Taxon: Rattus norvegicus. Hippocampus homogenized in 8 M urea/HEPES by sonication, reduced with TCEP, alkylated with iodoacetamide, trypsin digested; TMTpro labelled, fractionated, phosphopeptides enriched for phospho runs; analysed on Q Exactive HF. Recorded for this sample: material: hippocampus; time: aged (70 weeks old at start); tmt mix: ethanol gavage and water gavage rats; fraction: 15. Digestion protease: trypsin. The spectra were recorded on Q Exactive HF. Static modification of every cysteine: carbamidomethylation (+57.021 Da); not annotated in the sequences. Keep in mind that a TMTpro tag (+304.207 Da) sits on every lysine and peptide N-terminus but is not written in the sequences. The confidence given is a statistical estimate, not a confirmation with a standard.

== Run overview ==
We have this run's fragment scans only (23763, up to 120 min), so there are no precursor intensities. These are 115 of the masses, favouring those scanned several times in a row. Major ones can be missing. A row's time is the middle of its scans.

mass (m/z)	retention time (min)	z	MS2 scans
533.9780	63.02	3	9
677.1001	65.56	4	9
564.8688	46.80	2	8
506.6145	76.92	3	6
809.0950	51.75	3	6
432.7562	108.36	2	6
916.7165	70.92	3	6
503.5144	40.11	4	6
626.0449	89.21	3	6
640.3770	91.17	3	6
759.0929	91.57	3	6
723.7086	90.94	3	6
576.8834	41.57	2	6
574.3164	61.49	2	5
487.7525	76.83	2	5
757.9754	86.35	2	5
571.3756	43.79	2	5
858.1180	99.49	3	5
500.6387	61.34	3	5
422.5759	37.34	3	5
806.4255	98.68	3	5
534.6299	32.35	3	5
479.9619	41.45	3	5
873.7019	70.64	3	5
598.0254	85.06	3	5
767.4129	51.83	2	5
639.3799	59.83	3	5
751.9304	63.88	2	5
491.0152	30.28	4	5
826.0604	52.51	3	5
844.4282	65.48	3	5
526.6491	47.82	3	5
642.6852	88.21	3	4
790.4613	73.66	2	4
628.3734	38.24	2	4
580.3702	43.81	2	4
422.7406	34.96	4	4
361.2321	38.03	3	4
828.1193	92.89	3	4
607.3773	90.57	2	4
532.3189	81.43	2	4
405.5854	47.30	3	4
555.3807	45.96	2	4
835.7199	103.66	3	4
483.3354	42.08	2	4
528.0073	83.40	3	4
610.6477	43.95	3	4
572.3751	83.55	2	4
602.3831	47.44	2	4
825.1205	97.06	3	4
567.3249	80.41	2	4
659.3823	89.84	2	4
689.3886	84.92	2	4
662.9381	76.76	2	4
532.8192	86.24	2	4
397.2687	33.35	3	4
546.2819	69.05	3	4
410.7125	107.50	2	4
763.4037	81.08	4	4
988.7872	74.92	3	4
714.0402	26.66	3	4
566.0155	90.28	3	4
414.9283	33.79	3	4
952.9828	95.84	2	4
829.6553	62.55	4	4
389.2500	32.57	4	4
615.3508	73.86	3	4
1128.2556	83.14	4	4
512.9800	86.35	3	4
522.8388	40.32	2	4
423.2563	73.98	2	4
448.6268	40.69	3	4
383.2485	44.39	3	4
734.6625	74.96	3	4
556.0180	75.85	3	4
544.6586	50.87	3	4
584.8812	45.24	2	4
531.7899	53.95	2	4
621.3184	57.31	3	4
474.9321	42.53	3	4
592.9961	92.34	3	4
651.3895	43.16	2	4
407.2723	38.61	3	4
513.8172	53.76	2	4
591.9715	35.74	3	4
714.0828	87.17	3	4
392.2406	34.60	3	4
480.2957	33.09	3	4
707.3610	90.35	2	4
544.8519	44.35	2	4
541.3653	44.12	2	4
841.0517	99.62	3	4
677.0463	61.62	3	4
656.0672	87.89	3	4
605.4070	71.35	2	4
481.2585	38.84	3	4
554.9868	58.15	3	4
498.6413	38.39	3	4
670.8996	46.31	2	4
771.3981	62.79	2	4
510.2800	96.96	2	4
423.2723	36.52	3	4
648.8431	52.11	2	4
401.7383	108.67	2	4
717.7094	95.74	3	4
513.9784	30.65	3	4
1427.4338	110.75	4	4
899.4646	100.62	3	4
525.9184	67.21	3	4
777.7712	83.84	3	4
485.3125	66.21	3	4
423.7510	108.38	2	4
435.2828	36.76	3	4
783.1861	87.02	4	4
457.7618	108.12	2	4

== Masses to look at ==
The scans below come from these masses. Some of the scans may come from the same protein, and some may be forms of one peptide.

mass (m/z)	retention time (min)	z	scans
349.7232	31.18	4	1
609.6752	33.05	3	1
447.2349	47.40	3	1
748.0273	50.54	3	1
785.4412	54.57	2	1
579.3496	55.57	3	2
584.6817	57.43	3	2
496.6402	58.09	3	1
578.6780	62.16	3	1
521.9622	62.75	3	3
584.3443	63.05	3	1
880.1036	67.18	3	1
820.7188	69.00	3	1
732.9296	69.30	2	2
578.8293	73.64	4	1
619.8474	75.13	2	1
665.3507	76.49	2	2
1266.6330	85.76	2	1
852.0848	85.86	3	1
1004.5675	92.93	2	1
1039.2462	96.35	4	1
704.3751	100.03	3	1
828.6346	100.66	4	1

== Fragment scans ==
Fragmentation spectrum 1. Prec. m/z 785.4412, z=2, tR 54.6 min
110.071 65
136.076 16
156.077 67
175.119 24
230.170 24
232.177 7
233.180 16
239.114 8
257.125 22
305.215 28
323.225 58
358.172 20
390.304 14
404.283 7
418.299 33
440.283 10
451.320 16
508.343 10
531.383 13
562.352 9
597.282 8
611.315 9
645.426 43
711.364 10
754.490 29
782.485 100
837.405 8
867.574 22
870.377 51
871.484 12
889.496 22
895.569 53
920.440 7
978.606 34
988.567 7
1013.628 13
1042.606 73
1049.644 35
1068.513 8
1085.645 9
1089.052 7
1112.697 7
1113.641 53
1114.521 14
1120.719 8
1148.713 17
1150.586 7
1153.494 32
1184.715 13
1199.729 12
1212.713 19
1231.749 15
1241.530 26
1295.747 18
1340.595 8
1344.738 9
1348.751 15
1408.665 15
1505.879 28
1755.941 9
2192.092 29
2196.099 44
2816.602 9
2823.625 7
Marked peaks:
- y1 +H, 156.077
- y2 +T, 257.125
- y3 +T, 358.172
- b1 +I, 418.299
- b2 +L, 531.383
- b3 +N, 645.426
- b4 +H, 782.485
- b5 +I, 895.569
- b6 +M(+15.99), 1042.606
- b7 +A, 1113.641
- b8 +V, 1212.713
- y2-H2O, 239.114
- y6-CH4SO, 611.315
- b6-CH4SO, 978.606
- b7-CH4SO, 1049.644
- b8-CH4SO, 1148.713
- b9-H2O, 1295.747
- a1, 390.304
- a4, 754.490
- a5, 867.574
- a7, 1085.645
- a8, 1184.715
- imm. H, 110.071
- cleaved tag, 305.215
Call: ILNHIM(+15.99)AVTTH
Estimated probability: 99%
Runners-up: none found
Protein: NADH dehydrogenase [ubiquinone] iron-sulfur protein 2, mitochondrial (Ndufs2, Q641Y2)

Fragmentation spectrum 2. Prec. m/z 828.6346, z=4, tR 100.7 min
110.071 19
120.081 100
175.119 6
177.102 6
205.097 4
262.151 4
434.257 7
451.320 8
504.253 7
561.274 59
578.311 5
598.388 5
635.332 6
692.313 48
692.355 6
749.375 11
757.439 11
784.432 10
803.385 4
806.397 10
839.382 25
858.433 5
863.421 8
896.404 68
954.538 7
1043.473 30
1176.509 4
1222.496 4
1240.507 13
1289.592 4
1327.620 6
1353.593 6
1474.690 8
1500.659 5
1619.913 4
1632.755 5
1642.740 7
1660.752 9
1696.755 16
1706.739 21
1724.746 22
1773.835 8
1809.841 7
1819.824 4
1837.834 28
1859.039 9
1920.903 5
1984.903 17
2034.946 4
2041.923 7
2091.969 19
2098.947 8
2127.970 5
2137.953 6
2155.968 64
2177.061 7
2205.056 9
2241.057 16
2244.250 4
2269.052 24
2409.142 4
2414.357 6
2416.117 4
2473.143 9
Marked peaks:
- y1 +R, 175.119
- y2 +S, 262.151
- y4 +NQ, 504.253
- y5 +G, 561.274
- y6 +M, 692.313
- y7 +F, 839.382
- y8 +G, 896.404
- y9 +F, 1043.473
- y13, 1327.620
- y14 +F, 1474.690
- b1 +E, 434.257
- b3 +GS, 578.311
- b4 +G, 635.332
- b5 +G, 692.355
- b6 +G, 749.375
- b7 +G, 806.397
- b8 +G, 863.421
- b11 +M(+15.99)DD, 1240.507
- b12 +I, 1353.593
- b13 +F, 1500.659
- b15 +SH, 1724.746
- b16 +I, 1837.834
- b17 +F, 1984.903
- b18 +G, 2041.923
- b19 +G, 2098.947
- b20 +G, 2155.968
- b21 +L, 2269.052
- b22 +F, 2416.117
- b23 +G, 2473.143
- b11-CH4SO, 1176.509
- b11-H2O, 1222.496
- b12-CH4SO, 1289.592
- b15-CH4SO, 1660.752
- b15-H2O, 1706.739
- b16-CH4SO, 1773.835
- b16-H2O, 1819.824
- b17-CH4SO, 1920.903
- b19-CH4SO, 2034.946
- b20-CH4SO, 2091.969
- b20-H2O, 2137.953
- b21-CH4SO, 2205.056
- b23-CH4SO, 2409.142
- a15, 1696.755
- a16, 1809.841
- a20, 2127.970
- a21, 2241.057
- internal FG-CO, 177.102
- internal FG, 205.097
- imm. H, 110.071
- imm. F, 120.081
Call: EGSGGGGGM(+15.99)DDIFSHIFGGGLFGFMGNQSR
Estimated probability: 99%
Runners-up: none found
Protein: DnaJ homolog subfamily A member 2 (Dnaja2, O35824)

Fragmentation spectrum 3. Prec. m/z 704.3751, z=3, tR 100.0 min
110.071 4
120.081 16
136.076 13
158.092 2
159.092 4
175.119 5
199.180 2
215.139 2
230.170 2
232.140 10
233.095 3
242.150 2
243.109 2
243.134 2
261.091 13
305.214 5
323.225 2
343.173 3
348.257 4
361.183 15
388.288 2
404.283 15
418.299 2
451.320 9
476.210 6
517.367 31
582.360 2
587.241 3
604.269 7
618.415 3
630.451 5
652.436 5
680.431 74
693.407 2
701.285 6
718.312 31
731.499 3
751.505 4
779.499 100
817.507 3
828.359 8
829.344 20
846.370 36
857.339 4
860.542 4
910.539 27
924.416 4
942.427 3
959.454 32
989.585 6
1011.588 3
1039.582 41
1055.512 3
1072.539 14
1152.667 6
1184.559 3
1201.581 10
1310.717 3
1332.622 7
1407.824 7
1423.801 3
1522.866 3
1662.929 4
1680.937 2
Marked peaks:
- y1 +R, 175.119
- y2 +G, 232.140
- y3 +E, 361.183
- y4 +D, 476.210
- y5 +Q, 604.269
- y6 +N, 718.312
- y7 +Q, 846.370
- y8 +L, 959.454
- y9 +L, 1072.539
- y10 +E, 1201.581
- y11 +M, 1332.622
- b1 +V, 404.283
- b2 +L, 517.367
- b3 +Y, 680.431
- b4 +V, 779.499
- b5 +M, 910.539
- b6 +E, 1039.582
- b7 +L, 1152.667
- y1-NH3, 158.092
- y3-H2O, 343.173
- y5-NH3, 587.241
- y6-NH3, 701.285
- y7-H2O, 828.359
- y7-NH3, 829.344
- y8-NH3, 942.427
- y9-NH3, 1055.512
- y10-NH3, 1184.559
- a3, 652.436
- a4, 751.505
- a6, 1011.588
- internal EL-CO, 215.139
- internal ME-CO, 233.095
- internal LQ, 242.150
- internal QN, 243.109
- internal EL, 243.134
- internal ME, 261.091
- imm. Y, 136.076
- cleaved tag, 305.214
Call: VLYVMELLQNQDEGR
Estimated probability: 99%
Runners-up: none found
Protein: Enhancer of mRNA-decapping protein 4 (Edc4, Q3ZAV8)

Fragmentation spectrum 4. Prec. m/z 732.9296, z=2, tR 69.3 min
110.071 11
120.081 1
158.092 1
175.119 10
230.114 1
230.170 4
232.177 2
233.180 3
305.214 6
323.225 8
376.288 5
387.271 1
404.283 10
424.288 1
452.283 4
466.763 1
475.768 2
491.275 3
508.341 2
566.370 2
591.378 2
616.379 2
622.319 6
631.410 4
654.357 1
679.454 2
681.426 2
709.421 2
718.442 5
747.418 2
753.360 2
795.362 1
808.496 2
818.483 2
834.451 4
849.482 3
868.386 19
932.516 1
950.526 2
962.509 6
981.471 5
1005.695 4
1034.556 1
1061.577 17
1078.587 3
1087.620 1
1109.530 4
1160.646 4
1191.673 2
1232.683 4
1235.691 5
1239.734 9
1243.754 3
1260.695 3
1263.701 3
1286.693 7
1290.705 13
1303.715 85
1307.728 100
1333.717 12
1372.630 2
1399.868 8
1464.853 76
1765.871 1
Marked peaks:
- y1 +R, 175.119
- y3 +LV, 387.271
- y5 +TQ, 616.379
- y6 +M, 747.418
- y7 +S, 834.451
- y8 +Q, 962.509
- y9 +V, 1061.577
- b1 +V, 404.283
- b3 +VQ, 631.410
- b4 +S, 718.442
- b5 +M, 849.482
- b6 +T, 950.526
- b7 +Q, 1078.587
- b8 +L, 1191.673
- y1-NH3, 158.092
- b6-H2O, 932.516
- a1, 376.288
- precursor, 1464.853
- cleaved tag, 305.214
Call: VVQSMTQLVR
Estimated probability: 90%
Runners-up: none found
Protein: (E3-independent) E2 ubiquitin-conjugating enzyme (Ube2o, A0A8I6A0W6)

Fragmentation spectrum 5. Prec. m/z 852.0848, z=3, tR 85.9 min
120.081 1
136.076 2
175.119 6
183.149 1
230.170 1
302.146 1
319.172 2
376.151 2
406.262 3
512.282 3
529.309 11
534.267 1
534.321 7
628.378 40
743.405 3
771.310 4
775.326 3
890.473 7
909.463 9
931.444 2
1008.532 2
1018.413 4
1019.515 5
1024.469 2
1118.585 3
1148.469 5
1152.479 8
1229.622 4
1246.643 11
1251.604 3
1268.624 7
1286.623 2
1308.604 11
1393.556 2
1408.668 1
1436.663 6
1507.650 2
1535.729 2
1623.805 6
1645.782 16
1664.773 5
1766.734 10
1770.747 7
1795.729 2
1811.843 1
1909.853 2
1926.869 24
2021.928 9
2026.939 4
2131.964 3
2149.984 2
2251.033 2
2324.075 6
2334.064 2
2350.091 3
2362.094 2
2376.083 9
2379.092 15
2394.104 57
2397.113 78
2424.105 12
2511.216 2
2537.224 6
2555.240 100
Marked peaks:
- y1 +R, 175.119
- y3 +GS, 319.172
- y5 +PI, 529.309
- y6 +V, 628.378
- y7 +D, 743.405
- y8 +F, 890.473
- y9 +E, 1019.515
- y10 +V, 1118.585
- y11 +Q, 1246.643
- y14 +VYD, 1623.805
- b1 +T, 406.262
- b2 +Q, 534.321
- b5 +PYD(+21.98), 931.444
- b8 +VYD, 1308.604
- b9 +Q, 1436.663
- b10 +V, 1535.729
- b11 +E, 1664.773
- b12 +F, 1811.843
- b13 +D, 1926.869
- y3-NH3, 302.146
- y5-NH3, 512.282
- y11-NH3, 1229.622
- y18-NH3, 2131.964
- b13-NH3, 1909.853
- a9, 1408.668
- imm. F, 120.081
- imm. Y, 136.076
Call: TQPYDVYDQVEFDVPIGSR + a sodium ion in place of a proton (+21.982 Da) (site open)
Estimated probability: 90%
Runners-up: none found
Protein: NADH dehydrogenase [ubiquinone] iron-sulfur protein 2, mitochondrial (Ndufs2, Q641Y2)

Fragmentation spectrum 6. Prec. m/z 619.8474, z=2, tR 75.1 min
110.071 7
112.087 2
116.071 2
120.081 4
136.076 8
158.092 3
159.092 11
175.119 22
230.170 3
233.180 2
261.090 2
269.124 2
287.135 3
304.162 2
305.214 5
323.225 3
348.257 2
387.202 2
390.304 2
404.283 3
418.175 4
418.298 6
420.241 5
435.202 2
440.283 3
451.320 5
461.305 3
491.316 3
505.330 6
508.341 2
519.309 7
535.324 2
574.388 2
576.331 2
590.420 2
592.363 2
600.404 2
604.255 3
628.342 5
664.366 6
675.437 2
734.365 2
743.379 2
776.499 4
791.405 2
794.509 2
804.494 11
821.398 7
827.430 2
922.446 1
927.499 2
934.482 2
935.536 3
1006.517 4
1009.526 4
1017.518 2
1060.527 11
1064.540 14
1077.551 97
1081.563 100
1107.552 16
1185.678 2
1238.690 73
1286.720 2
Marked peaks:
- y1 +R, 175.119
- y2 +E, 304.162
- y3 +M, 435.202
- y5 +LW, 734.365
- y6 +S, 821.398
- b1 +L, 418.298
- b2 +S, 505.330
- b4 +LW, 804.494
- b5 +M, 935.536
- y1-NH3, 158.092
- y2-NH3, 287.135
- y3-NH3, 418.175
- y4-NH3, 604.255
- b3-H2O, 600.404
- a1, 390.304
- a3, 590.420
- a4, 776.499
- precursor, 1238.690
- imm. R-NH3, 112.087
- imm. W, 159.092
- cleaved tag, 305.214
Call: LSLWMER
Estimated probability: 98%
Runners-up: none found
Protein: DnaJ homolog subfamily C member 16 (Dnajc16, Q5FVM7)

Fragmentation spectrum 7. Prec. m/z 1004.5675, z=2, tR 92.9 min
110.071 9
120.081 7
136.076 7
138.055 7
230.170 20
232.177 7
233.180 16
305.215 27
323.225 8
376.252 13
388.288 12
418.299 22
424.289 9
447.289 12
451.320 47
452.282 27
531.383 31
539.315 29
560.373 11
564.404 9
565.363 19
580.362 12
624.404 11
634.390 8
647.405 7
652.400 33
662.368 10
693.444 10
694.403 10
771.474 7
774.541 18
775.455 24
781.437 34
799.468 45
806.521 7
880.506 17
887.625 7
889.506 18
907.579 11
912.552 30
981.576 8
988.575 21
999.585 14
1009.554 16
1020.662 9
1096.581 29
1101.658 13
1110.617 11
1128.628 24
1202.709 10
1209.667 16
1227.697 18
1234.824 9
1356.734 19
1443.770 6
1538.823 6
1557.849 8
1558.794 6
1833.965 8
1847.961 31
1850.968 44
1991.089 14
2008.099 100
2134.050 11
Marked peaks:
- y1 +K, 451.320
- y2 +N, 565.363
- y3 +E, 694.403
- y4 +S, 781.437
- y5 +V, 880.506
- y6 +E, 1009.554
- y7 +S, 1096.581
- y8 +L, 1209.667
- y9 +F, 1356.734
- b1 +F, 452.282
- b2 +S, 539.315
- b3 +I, 652.400
- b4 +F, 799.468
- b5 +L, 912.552
- b6 +S, 999.585
- b7 +E, 1128.628
- b8 +V, 1227.697
- b10 +SE, 1443.770
- b3-H2O, 634.390
- b6-H2O, 981.576
- b7-H2O, 1110.617
- a1, 424.289
- a3, 624.404
- a4, 771.474
- imm. F, 120.081
- cleaved tag, 305.215
Call: FSIFLSEVSENK
Estimated probability: 99%
Runners-up: none found
Protein: RCG37902 (Lrrc8b, A6K5Q4)
Probably co-isolated: AALSGANVLTLIEK (2+, m/z 1004.62): b2 447.289, b3 560.373, y2 580.362, b4 647.405, y3 693.444, b7 889.506, y5 907.579, b8 988.575, y6 1020.662, b9 1101.658, b10 1202.709

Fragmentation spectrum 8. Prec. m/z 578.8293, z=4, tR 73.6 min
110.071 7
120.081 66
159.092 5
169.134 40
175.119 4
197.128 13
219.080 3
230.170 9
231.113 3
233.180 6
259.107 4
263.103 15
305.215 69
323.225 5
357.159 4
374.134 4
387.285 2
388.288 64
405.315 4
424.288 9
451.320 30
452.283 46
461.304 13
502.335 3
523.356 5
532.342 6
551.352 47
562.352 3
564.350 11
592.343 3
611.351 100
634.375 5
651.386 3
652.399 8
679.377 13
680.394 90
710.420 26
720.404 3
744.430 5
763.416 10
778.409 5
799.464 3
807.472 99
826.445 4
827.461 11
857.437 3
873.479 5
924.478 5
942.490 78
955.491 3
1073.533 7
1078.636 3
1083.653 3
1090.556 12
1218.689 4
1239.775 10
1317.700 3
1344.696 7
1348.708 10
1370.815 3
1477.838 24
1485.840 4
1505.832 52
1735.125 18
Marked peaks:
- y1 +K, 451.320
- y2 +C, 611.351
- y3 +V, 710.420
- y4 +P, 807.472
- y5 +K, 1239.775
- y6 +M, 1370.815
- y7 +D, 1485.840
- b1 +F, 452.283
- b2 +V, 551.352
- b3 +E, 680.394
- b4 +F, 827.461
- b5 +D, 942.490
- b6 +M, 1073.533
- b7 +K, 1505.832
- b5-H2O, 924.478
- a1, 424.288
- a2, 523.356
- a3, 652.399
- a4, 799.464
- a7, 1477.838
- internal PV-CO, 169.134
- internal PV, 197.128
- internal FD, 263.103
- internal PVC, 357.159
- internal MK, 564.350
- internal DMK, 679.377
- internal FDMK, 826.445
- imm. F, 120.081
- cleaved tag, 305.215
Call: FVEFDMKPVCK
Estimated probability: 99%
Runners-up: none found
Protein: LIM and senescent cell antigen-like-containing domain protein (Lims1, A0A8I5ZKY9)

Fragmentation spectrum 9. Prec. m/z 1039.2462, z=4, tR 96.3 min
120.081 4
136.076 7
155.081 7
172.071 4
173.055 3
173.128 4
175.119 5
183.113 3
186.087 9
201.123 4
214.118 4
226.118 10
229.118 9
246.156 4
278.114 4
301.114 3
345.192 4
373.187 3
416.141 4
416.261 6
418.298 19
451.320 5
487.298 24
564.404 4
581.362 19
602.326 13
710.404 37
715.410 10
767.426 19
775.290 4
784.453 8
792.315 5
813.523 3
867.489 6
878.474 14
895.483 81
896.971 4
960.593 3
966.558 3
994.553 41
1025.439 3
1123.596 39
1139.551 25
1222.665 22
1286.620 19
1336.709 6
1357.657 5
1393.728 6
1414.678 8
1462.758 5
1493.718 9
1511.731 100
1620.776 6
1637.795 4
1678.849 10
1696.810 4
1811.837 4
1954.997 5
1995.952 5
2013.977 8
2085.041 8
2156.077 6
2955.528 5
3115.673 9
Marked peaks:
- y1 +R, 175.119
- y2 +A, 246.156
- y4 +GL, 416.261
- y5 +A, 487.298
- y6 +D, 602.326
- y7 +L, 715.410
- y8 +Y, 878.474
- y10 +TC, 1139.551
- y11 +F, 1286.620
- y12 +A, 1357.657
- y13 +G, 1414.678
- y14 +P, 1511.731
- y16 +GQ, 1696.810
- y17 +D, 1811.837
- b1 +I, 418.298
- b2 +Y, 581.362
- b3 +E, 710.404
- b4 +G, 767.426
- b5 +Q, 895.483
- b6 +V, 994.553
- b7 +E, 1123.596
- b8 +V, 1222.665
- b9 +N, 1336.709
- b10 +G, 1393.728
- b12 +DE, 1637.795
- b15 +YNV, 2013.977
- y14-H2O, 1493.718
- b12-NH3, 1620.776
- b15-H2O, 1995.952
- a5, 867.489
- a6, 966.558
- internal PG, 155.081
- internal NG, 172.071
- internal GD, 173.055
- internal SI-CO, 173.128
- internal SI-H2O, 183.113
- internal GQ, 186.087
- internal SI, 201.123
- internal VN, 214.118
- internal QP, 226.118
- internal VE, 229.118
- internal YN, 278.114
- internal DGQ, 301.114
- internal PGAF, 373.187
- internal NGDE, 416.141
- imm. F, 120.081
- imm. Y, 136.076
Call: IYEGQVEVNGDEYNVESIDGQPGAFTCYLDAGLAR
Estimated probability: 99%
Runners-up: none found
Protein: Large ribosomal subunit protein uL18 (Rpl5, P09895)

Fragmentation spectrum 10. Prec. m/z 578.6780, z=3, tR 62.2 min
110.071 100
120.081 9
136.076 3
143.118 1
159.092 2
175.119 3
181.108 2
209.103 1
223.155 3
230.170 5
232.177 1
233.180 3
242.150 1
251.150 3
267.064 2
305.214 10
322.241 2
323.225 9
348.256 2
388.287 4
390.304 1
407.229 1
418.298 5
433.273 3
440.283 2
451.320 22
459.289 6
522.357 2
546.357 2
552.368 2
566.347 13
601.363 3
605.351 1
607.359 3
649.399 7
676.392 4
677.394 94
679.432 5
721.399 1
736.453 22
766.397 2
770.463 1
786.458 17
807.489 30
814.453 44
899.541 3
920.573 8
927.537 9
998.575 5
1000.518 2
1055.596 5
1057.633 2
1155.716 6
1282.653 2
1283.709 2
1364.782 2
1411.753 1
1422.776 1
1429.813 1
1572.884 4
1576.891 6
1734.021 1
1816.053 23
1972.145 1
Marked peaks:
- y1 +K, 451.320
- y2 +D, 566.347
- y3 +L, 679.432
- y4 +G, 736.453
- y5 +A, 807.489
- y6 +L, 920.573
- y7 +H, 1057.633
- b2 +PG, 459.289
- b4 +FA, 677.394
- b5 +H, 814.453
- b6 +L, 927.537
- b7 +A, 998.575
- b8 +G, 1055.596
- b10 +LD, 1283.709
- a4, 649.399
- a5, 786.458
- a6, 899.541
- precursor, 1734.021
- internal AH-CO, 181.108
- internal AH, 209.103
- internal HL-CO, 223.155
- internal LAG, 242.150
- internal HL, 251.150
- imm. H, 110.071
- imm. F, 120.081
- cleaved tag, 305.214
Call: PGFAHLAGLDK
Estimated probability: 99%
Runners-up: none found
Protein: NADH dehydrogenase [ubiquinone] iron-sulfur protein 2, mitochondrial (Ndufs2, Q641Y2)

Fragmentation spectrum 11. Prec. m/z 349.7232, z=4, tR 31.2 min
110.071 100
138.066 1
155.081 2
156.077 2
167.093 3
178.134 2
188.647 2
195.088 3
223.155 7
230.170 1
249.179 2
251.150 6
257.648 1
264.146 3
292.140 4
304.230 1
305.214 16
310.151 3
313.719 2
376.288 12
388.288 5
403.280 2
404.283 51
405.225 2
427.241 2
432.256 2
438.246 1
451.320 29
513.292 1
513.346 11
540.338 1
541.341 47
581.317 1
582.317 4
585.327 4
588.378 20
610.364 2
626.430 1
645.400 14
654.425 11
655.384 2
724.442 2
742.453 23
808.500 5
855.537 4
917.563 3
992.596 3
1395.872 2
Marked peaks:
- y1 +K, 451.320
- y2 +H, 588.378
- y3 +G, 645.400
- y4 +P, 742.453
- y5 +L, 855.537
- y6 +H, 992.596
- b1 +V, 404.283
- b2 +H, 541.341
- b3 +L, 654.425
- b5 +PG, 808.500
- y4-H2O, 724.442
- a1, 376.288
- a2, 513.346
- a3, 626.430
- precursor, 1395.872
- internal PG, 155.081
- internal GH-CO, 167.093
- internal GH, 195.088
- internal HL-CO, 223.155
- internal HL, 251.150
- internal PGH, 292.140
- internal HLPG, 405.225
- imm. H, 110.071
- cleaved tag, 305.214
Call: VHLPGHK
Estimated probability: 99%
Runners-up: none found
Protein: YLP motif-containing protein 1 (Ylpm1, A0A0G2JYQ3)

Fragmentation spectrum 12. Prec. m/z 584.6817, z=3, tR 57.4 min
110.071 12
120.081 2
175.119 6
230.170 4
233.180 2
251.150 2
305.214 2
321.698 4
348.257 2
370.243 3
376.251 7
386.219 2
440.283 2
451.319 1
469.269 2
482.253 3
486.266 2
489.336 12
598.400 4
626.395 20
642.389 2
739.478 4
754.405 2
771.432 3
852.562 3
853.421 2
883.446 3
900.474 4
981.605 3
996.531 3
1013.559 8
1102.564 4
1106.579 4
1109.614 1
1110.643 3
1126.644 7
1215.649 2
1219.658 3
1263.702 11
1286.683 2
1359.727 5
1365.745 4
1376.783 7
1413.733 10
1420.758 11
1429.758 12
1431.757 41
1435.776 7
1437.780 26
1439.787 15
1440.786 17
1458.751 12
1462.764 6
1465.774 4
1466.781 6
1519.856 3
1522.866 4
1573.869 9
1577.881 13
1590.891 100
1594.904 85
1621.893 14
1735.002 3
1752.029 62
Marked peaks:
- y1 +K, 451.319
- y6, 981.605
- y7 +E, 1110.643
- y8 +H(+15.99), 1263.702
- y9 +I, 1376.783
- b1 +A, 376.251
- b2 +I, 489.336
- b3 +H(+15.99), 642.389
- b3²⁺, 321.698
- b4 +E, 771.432
- b4²⁺, 386.219
- a1, 348.257
- precursor, 1752.029
- imm. H, 110.071
- imm. F, 120.081
- cleaved tag, 305.214
Call: AIH(+15.99)EFLAAQK
Estimated probability: 40%
Runners-up: none found
Protein: Biorientation of chromosomes in cell division protein 1 (Bod1, Q6AYJ2), if the peptide is right

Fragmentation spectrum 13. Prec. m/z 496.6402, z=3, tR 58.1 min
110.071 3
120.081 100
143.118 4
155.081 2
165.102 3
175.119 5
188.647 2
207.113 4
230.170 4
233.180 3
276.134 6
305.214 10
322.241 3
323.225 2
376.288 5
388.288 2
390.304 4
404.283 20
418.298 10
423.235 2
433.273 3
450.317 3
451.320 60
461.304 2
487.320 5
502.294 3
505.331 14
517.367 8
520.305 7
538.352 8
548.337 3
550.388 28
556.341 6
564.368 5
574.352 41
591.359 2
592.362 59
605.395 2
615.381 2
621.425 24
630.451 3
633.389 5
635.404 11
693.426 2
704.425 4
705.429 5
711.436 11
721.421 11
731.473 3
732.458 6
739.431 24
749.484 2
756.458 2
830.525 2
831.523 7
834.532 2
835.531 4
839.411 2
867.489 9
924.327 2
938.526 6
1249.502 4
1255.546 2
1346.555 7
Marked peaks:
- y1 +K, 451.320
- y2 +V, 550.388
- y3 +A, 621.425
- y4 +Q, 749.484
- b1 +V, 404.283
- b2 +T, 505.331
- b3 +S, 592.362
- b4 +F, 739.431
- b5 +Q, 867.489
- b6 +A, 938.526
- y4-H2O, 731.473
- y4-NH3, 732.458
- b2-H2O, 487.320
- b3-H2O, 574.352
- b4-H2O, 721.421
- a1, 376.288
- a3, 564.368
- a4, 711.436
- internal FQ, 276.134
- imm. F, 120.081
- cleaved tag, 305.214
Call: VTSFQAVK
Estimated probability: 99%
Runners-up: none found
Protein: YLP motif-containing protein 1 (Ylpm1, A0A0G2JYQ3)

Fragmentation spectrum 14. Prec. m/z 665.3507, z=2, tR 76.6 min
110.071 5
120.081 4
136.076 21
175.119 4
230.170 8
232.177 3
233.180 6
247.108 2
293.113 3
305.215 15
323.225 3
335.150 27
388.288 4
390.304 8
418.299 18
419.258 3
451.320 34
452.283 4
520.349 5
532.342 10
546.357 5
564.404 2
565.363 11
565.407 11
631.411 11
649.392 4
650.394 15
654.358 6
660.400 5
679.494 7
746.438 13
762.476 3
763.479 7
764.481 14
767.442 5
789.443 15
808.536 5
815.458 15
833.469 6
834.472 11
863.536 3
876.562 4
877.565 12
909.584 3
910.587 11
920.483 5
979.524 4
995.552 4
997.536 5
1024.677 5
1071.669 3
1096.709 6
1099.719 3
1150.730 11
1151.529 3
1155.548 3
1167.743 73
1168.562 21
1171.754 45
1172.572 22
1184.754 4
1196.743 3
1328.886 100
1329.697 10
Marked peaks: none
Call: no confident match

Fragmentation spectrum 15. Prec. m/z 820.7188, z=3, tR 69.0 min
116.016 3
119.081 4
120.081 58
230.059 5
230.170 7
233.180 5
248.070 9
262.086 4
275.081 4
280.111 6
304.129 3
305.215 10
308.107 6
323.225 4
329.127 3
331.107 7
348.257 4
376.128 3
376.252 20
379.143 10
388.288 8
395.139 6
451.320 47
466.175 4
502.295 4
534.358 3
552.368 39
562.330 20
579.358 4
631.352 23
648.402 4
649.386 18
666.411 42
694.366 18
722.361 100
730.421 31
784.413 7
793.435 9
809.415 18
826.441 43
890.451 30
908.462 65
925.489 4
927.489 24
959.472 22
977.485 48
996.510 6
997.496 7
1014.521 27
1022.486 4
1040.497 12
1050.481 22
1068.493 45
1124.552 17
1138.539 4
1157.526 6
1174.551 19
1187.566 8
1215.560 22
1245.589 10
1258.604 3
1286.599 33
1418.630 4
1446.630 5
Marked peaks:
- y1 +K, 451.320
- y2 +T, 552.368
- y3 +N, 666.411
- y4 +C, 826.441
- y5 +T, 927.489
- y6 +S, 1014.521
- y7 +C, 1174.551
- y8 +A, 1245.589
- b1 +A, 376.252
- b2 +W, 562.330
- b3 +C, 722.361
- b5 +VS, 908.462
- b6 +C, 1068.493
- b7 +F, 1215.560
- b8 +A, 1286.599
- b9 +C, 1446.630
- y2-H2O, 534.358
- y3-H2O, 648.402
- y3-NH3, 649.386
- y4-NH3, 809.415
- y6-H2O, 996.510
- y6-NH3, 997.496
- y7-NH3, 1157.526
- b5-H2O, 890.451
- b6-H2O, 1050.481
- a1, 348.257
- a3, 694.366
- a6, 1040.497
- a7, 1187.566
- a8, 1258.604
- a9, 1418.630
- internal SC-H2O, 230.059
- internal SC, 248.070
- internal TC, 262.086
- internal CN, 275.081
- internal CF-CO, 280.111
- internal CF, 308.107
- internal TCN, 376.128
- internal CFA, 379.143
- internal SCF, 395.139
- internal SCFA, 466.175
- imm. F, 120.081
- cleaved tag, 305.215
Call: AWCVSCFACSTCNTK
Estimated probability: 99%
Runners-up: none found
Protein: LIM and senescent cell antigen-like-containing domain protein (Lims1, A0A8I5ZKY9)

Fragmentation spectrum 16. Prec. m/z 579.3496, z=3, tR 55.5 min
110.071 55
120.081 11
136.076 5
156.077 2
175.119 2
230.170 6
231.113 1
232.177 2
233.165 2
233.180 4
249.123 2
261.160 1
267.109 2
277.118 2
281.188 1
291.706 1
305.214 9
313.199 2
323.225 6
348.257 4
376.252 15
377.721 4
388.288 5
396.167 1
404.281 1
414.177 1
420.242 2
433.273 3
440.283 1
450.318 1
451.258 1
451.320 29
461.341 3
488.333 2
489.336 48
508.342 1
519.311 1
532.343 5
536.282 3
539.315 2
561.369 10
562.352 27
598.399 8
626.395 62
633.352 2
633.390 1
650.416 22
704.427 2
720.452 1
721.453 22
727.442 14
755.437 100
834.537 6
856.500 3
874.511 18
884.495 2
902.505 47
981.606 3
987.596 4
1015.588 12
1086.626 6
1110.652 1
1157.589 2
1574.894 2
Marked peaks:
- y1 +K, 451.320
- y3 +AQ, 650.416
- y4 +A, 721.453
- y5 +L, 834.537
- y6 +F, 981.606
- y7 +E, 1110.652
- b1 +A, 376.252
- b2 +I, 489.336
- b3 +H, 626.395
- b4 +E, 755.437
- b5 +F, 902.505
- b6 +L, 1015.588
- b7 +A, 1086.626
- y2-H2O, 561.369
- y2-NH3, 562.352
- y3-NH3, 633.390
- y4-NH3, 704.427
- b5-H2O, 884.495
- a1, 348.257
- a2, 461.341
- a3, 598.399
- a4, 727.442
- a5, 874.511
- a6, 987.596
- internal FL-CO, 233.165
- internal EF-CO, 249.123
- internal FL, 261.160
- internal HE, 267.109
- internal EF, 277.118
- internal HEF-H2O, 396.167
- internal HEF, 414.177
- imm. H, 110.071
- imm. F, 120.081
- cleaved tag, 305.214
Call: AIHEFLAAQK
Estimated probability: 99%
Runners-up: none found
Protein: Biorientation of chromosomes in cell division protein 1 (Bod1, Q6AYJ2)

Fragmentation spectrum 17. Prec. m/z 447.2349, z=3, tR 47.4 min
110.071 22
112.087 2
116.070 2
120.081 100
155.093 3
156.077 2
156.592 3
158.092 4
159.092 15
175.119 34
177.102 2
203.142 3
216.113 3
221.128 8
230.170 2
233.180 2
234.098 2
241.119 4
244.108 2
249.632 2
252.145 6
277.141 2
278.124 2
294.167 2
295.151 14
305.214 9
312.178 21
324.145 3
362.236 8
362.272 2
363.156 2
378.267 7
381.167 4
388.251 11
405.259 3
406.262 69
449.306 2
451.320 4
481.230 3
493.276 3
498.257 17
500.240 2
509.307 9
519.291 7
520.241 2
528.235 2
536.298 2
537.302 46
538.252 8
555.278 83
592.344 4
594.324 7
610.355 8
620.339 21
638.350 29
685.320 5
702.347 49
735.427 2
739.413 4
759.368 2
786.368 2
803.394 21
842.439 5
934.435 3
Marked peaks:
- y1 +R, 175.119
- y2 +H, 312.178
- y2²⁺, 156.592
- y3 +W, 498.257
- y3²⁺, 249.632
- y4 +G, 555.278
- y5 +F, 702.347
- y6 +T, 803.394
- y7 +M, 934.435
- b1 +T, 406.262
- b2 +M, 537.302
- b3 +T, 638.350
- b5 +FG, 842.439
- y1-NH3, 158.092
- y2-H2O, 294.167
- y2-NH3, 295.151
- y3-NH3, 481.230
- y3-NH3²⁺, 241.119
- y4-NH3, 538.252
- y5-NH3, 685.320
- y6-NH3, 786.368
- b2-H2O, 519.291
- b3-H2O, 620.339
- a1, 378.267
- a2, 509.307
- a3, 610.355
- internal GW-CO, 216.113
- internal GW, 244.108
- internal WH, 324.145
- internal GWH, 381.167
- internal FGWH, 528.235
- imm. H, 110.071
- imm. R-NH3, 112.087
- imm. F, 120.081
- imm. W, 159.092
- cleaved tag, 305.214
Call: TMTFGWHR
Estimated probability: 99%
Runners-up: none found
Protein: Probable proton-coupled zinc antiporter SLC30A3 (Slc30a3, Q6QIX3)

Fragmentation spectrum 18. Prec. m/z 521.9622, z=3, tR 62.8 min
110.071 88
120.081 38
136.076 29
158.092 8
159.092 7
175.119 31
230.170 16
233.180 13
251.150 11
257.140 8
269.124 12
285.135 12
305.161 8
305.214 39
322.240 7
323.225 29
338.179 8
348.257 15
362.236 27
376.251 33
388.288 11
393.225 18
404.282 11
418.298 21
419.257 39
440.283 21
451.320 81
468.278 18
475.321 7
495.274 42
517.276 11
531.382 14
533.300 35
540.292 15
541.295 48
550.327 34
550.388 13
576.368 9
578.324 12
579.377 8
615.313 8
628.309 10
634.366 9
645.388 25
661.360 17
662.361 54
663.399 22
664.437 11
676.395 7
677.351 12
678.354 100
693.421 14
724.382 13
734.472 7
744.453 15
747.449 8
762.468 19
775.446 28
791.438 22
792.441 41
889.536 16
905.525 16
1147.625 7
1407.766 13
Marked peaks:
- y1 +R, 175.119
- y3 +AF, 393.225
- y4 +F, 540.292
- y5 +H, 677.351
- b1 +N, 419.257
- b2 +N, 533.300
- b3 +Q, 661.360
- y1-NH3, 158.092
- y2-NH3, 305.161
- imm. H, 110.071
- imm. F, 120.081
- cleaved tag, 305.214
Call: NNQLLHFAFR
Estimated probability: 99%
Runners-up: none found
Protein: Protein rogdi homolog (Rogdi, Q4V7D2)

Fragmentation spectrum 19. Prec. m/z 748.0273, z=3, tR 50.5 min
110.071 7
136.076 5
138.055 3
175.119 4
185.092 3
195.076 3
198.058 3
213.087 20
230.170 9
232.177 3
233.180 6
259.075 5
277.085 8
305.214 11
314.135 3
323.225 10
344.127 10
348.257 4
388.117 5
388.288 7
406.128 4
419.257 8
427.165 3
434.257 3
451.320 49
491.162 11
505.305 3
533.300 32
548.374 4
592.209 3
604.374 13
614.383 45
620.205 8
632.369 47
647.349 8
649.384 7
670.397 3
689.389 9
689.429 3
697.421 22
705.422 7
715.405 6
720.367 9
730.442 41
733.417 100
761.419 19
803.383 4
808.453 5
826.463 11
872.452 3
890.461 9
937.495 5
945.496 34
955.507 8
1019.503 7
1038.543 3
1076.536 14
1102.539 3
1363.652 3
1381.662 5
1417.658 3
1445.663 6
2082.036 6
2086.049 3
Marked peaks:
- y1 +K, 451.320
- y2 +Y, 614.383
- y3 +M(+15.99), 761.419
- y4 +E, 890.461
- y5 +E, 1019.503
- b1 +N, 419.257
- b2 +N, 533.300
- b3 +V, 632.369
- b4 +T, 733.417
- b6 +PD, 945.496
- b7 +M, 1076.536
- y3-CH4SO, 697.421
- y4-CH4SO, 826.463
- y4-H2O, 872.452
- y5-CH4SO, 955.507
- y6-CH4SO, 1102.539
- y9-CH4SO, 1445.663
- b4-H2O, 715.405
- b10-CH4SO, 1417.658
- a2, 505.305
- a3, 604.374
- a4, 705.422
- internal PD-CO, 185.092
- internal PD, 213.087
- internal M(+15.99)E-H2O, 259.075
- internal M(+15.99)E, 277.085
- internal TPD, 314.135
- internal PDM, 344.127
- internal M(+15.99)EE-H2O, 388.117
- internal M(+15.99)EE, 406.128
- internal PDMM(+15.99), 491.162
- internal PDMM(+15.99)E, 620.205
- imm. Y, 136.076
- cleaved tag, 305.214
Call: NNVTPDMM(+15.99)EEM(+15.99)YK
Estimated probability: 98%
Runners-up: none found
Protein: Large ribosomal subunit protein uL18 (Rpl5, P09895)

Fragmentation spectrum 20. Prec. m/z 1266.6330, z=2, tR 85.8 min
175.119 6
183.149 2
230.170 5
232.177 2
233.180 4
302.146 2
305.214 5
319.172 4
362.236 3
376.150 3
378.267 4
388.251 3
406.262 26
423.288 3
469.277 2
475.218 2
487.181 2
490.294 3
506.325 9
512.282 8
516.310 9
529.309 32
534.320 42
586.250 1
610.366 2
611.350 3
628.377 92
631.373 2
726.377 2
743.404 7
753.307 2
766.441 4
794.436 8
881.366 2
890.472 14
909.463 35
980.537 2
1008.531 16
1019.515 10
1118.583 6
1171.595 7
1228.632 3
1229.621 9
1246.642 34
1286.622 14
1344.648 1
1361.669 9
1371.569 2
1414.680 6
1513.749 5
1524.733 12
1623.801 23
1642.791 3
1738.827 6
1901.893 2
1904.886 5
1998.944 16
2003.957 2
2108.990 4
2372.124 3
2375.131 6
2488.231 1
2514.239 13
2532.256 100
Compared with scan 5, the neutral mass is about 21.98 Da lighter. Recurring here: scan 5's y5, y6, y7, y8, y9, y10, y11 and y14. Shifted by that mass: scan 5's b5 to 909.463, b8 to 1286.622, b9 to 1414.680, b10 to 1513.749, b11 to 1642.791.
Marked peaks:
- y1 +R, 175.119
- y3 +GS, 319.172
- y5 +PI, 529.309
- y6 +V, 628.377
- y7 +D, 743.404
- y8 +F, 890.472
- y9 +E, 1019.515
- y10 +V, 1118.583
- y11 +Q, 1246.642
- y12 +D, 1361.669
- y13 +Y, 1524.733
- y14 +V, 1623.801
- y15 +D, 1738.827
- y16 +Y, 1901.893
- y17 +P, 1998.944
- b1 +T, 406.262
- b2 +Q, 534.320
- b3 +P, 631.373
- b4 +Y, 794.436
- b5 +D, 909.463
- b6 +V, 1008.531
- b7 +Y, 1171.595
- b8 +D, 1286.622
- b9 +Q, 1414.680
- b10 +V, 1513.749
- b11 +E, 1642.791
- b13 +FD, 1904.886
- b14 +V, 2003.957
- y3-NH3, 302.146
- y5-NH3, 512.282
- y6-H2O, 610.366
- y6-NH3, 611.350
- y7-NH3, 726.377
- y11-H2O, 1228.632
- y11-NH3, 1229.621
- y12-NH3, 1344.648
- y18-H2O, 2108.990
- b2-H2O, 516.310
- a1, 378.267
- a2, 506.325
- a4, 766.441
- a6, 980.537
- precursor, 2532.256
- internal PYD, 376.150
- internal PYDV, 475.218
- internal PYDVYD, 753.307
- cleaved tag, 305.214
Call: TQPYDVYDQVEFDVPIGSR
Estimated probability: 99%
Runners-up: none found
Protein: NADH dehydrogenase [ubiquinone] iron-sulfur protein 2, mitochondrial (Ndufs2, Q641Y2)

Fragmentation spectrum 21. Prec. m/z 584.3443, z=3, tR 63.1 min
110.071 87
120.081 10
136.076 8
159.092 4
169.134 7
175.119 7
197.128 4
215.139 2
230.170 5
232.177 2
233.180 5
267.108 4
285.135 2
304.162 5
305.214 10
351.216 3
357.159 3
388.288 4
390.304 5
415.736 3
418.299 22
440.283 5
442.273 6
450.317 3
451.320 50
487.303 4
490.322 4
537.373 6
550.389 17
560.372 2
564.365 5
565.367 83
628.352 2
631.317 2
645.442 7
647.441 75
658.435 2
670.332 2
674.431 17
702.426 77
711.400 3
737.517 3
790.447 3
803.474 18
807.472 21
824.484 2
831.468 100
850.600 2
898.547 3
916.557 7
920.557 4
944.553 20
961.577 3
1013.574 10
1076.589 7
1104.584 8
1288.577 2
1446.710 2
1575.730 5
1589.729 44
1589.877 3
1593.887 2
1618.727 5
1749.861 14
Marked peaks:
- y1 +K, 451.320
- y2 +V, 550.389
- y3 +P, 647.441
- y4 +C, 807.472
- y5 +L, 920.557
- b1 +L, 418.299
- b2 +F, 565.367
- b3 +H, 702.426
- b4 +E, 831.468
- b5 +L, 944.553
- b6 +C, 1104.584
- y4-NH3, 790.447
- a1, 390.304
- a2, 537.373
- a3, 674.431
- a4, 803.474
- a5, 916.557
- a6, 1076.589
- internal PV-CO, 169.134
- internal PV, 197.128
- internal HE, 267.108
- internal FH, 285.135
- internal CPV, 357.159
- imm. H, 110.071
- imm. F, 120.081
- cleaved tag, 305.214
Call: LFHELCPVK
Estimated probability: 99%
Runners-up: none found
Protein: DnaJ homolog subfamily C member 16 (Dnajc16, Q5FVM7)

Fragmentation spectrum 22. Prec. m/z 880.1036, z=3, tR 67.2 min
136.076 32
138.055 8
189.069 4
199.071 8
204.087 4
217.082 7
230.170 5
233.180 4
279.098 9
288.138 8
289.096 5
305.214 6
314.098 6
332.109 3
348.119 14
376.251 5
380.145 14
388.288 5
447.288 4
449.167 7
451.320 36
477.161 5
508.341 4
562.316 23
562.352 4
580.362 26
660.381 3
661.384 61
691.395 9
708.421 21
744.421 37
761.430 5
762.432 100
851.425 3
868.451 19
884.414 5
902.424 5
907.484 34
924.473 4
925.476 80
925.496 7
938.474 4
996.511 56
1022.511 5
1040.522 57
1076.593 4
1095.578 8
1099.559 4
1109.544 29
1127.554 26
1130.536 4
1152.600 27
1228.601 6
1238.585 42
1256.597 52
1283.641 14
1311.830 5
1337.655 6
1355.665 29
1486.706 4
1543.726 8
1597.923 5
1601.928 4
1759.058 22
Marked peaks:
- y1 +K, 451.320
- y2 +E, 580.362
- y3 +Q, 708.421
- y4 +C, 868.451
- y5 +G, 925.476
- y6 +A, 996.511
- y7 +V, 1095.578
- y8 +G, 1152.600
- y9 +M, 1283.641
- b1 +A, 376.251
- b2 +A, 447.288
- b3 +D, 562.316
- b4 +V, 661.384
- b5 +T, 762.432
- b6 +Y, 925.496
- b7 +D, 1040.522
- b8 +S, 1127.554
- b9 +E, 1256.597
- b10 +V, 1355.665
- b11 +M, 1486.706
- b12 +G, 1543.726
- y2-H2O, 562.352
- y3-NH3, 691.395
- y4-NH3, 851.425
- b5-H2O, 744.421
- b6-H2O, 907.484
- b7-H2O, 1022.511
- b8-H2O, 1109.544
- b9-H2O, 1238.585
- b10-H2O, 1337.655
- a8, 1099.559
- a9, 1228.601
- internal MG, 189.069
- internal SE-H2O, 199.071
- internal SE, 217.082
- internal YD, 279.098
- internal VMG, 288.138
- internal CQ, 289.096
- internal DSE-H2O, 314.098
- internal DSE, 332.109
- internal TYD, 380.145
- imm. Y, 136.076
- cleaved tag, 305.214
Call: AADVTYDSEVMGVAGCQEK
Estimated probability: 99%
Runners-up: none found
Protein: A-kinase anchor protein 12 (Akap12, Q5QD51)

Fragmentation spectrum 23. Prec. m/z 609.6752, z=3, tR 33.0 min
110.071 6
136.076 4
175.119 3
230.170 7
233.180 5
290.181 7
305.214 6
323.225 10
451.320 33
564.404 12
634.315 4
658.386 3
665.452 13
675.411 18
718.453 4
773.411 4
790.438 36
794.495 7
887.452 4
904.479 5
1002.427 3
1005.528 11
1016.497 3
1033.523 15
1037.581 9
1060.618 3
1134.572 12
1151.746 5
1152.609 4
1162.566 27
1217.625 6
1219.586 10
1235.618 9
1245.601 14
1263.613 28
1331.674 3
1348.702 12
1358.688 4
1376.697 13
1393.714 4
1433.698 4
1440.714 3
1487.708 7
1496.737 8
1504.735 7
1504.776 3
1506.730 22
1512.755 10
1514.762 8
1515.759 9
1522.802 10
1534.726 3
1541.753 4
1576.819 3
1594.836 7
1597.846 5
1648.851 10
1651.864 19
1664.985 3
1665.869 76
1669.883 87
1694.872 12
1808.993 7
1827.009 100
Marked peaks:
- y1 +K, 451.320
- y2 +I, 564.404
- y3 +T, 665.452
- y4 +E, 794.495
- y6 +NE, 1037.581
- y7 +D, 1152.609
- y8²⁺ +D, 634.315
- b3 +RVD, 675.411
- b4 +D, 790.438
- b5 +N, 904.479
- b6 +E, 1033.523
- b7 +E, 1162.566
- b8 +T, 1263.613
- b9 +I, 1376.697
- y9-H2O, 1348.702
- b3-NH3, 658.386
- b4-NH3, 773.411
- b5-NH3, 887.452
- b6-NH3, 1016.497
- b8-H2O, 1245.601
- b9-H2O, 1358.688
- a6, 1005.528
- a7, 1134.572
- a8, 1235.618
- precursor, 1827.009
- cleaved tag, 305.214
Call: RVDDNEETIK
Estimated probability: 99%
Runners-up: none found
Protein: Adenylate kinase isoenzyme 1 (Ak1, P39069)

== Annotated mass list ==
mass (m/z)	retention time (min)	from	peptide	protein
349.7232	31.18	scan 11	VHLPGHK	Ylpm1
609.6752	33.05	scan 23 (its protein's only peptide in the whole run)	RVDDNEETIK	Ak1 (rests on one peptide)
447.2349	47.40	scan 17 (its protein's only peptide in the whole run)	TMTFGWHR	Slc30a3 (rests on one peptide)
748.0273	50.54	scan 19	NNVTPDMM(+15.99)EEM(+15.99)YK	Rpl5
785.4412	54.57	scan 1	ILNHIM(+15.99)AVTTH	Ndufs2
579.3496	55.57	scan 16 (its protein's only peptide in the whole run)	AIHEFLAAQK	Bod1 (rests on one peptide)
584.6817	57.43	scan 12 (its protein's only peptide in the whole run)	AIH(+15.99)EFLAAQK (only a guess)	Bod1, if the peptide is right (rests on one peptide)
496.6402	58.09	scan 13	VTSFQAVK	Ylpm1
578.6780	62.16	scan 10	PGFAHLAGLDK	Ndufs2
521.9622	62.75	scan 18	NNQLLHFAFR	Rogdi
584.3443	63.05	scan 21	LFHELCPVK	Dnajc16
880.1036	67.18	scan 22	AADVTYDSEVMGVAGCQEK	Akap12
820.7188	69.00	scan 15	AWCVSCFACSTCNTK	Lims1
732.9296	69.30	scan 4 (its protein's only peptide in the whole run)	VVQSMTQLVR	Ube2o (rests on one peptide)
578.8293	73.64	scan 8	FVEFDMKPVCK	Lims1
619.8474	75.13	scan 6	LSLWMER	Dnajc16
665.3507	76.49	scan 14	no label	-
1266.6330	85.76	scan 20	TQPYDVYDQVEFDVPIGSR	Ndufs2
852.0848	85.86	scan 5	TQPYDVYDQVEFDVPIGSR with a sodium ion in place of a proton (+21.982 Da); the site is not settled	Ndufs2
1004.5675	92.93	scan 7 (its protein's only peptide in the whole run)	FSIFLSEVSENK	Lrrc8b (rests on one peptide)
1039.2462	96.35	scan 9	IYEGQVEVNGDEYNVESIDGQPGAFTCYLDAGLAR	Rpl5
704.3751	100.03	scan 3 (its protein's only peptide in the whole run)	VLYVMELLQNQDEGR	Edc4 (rests on one peptide)
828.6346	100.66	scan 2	EGSGGGGGM(+15.99)DDIFSHIFGGGLFGFMGNQSR	Dnaja2

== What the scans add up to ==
- Scans 1, 5, 10 and 20: 3 peptides of NADH dehydrogenase [ubiquinone] iron-sulfur protein 2, mitochondrial (Ndufs2, Q641Y2). These scans cover residues 180-190, 305-323 and 427-437 of its 463 residues.
- Scans 6 and 21: 2 peptides of DnaJ homolog subfamily C member 16 (Dnajc16, Q5FVM7). These scans cover residues 367-375 and 747-753 of its 771 residues.
- Scans 8 and 15: 2 peptides of LIM and senescent cell antigen-like-containing domain protein (Lims1, A0A8I5ZKY9). These scans cover residues 341-355 and 362-372 of its 396 residues.
- Scans 9 and 19: 2 peptides of Large ribosomal subunit protein uL18 (Rpl5, P09895). These scans cover residues 118-152 and 229-241 of its 297 residues.
- Scans 11 and 13: 2 peptides of YLP motif-containing protein 1 (Ylpm1, A0A0G2JYQ3). These scans cover residues 310-316 and 499-506 of its 2131 residues.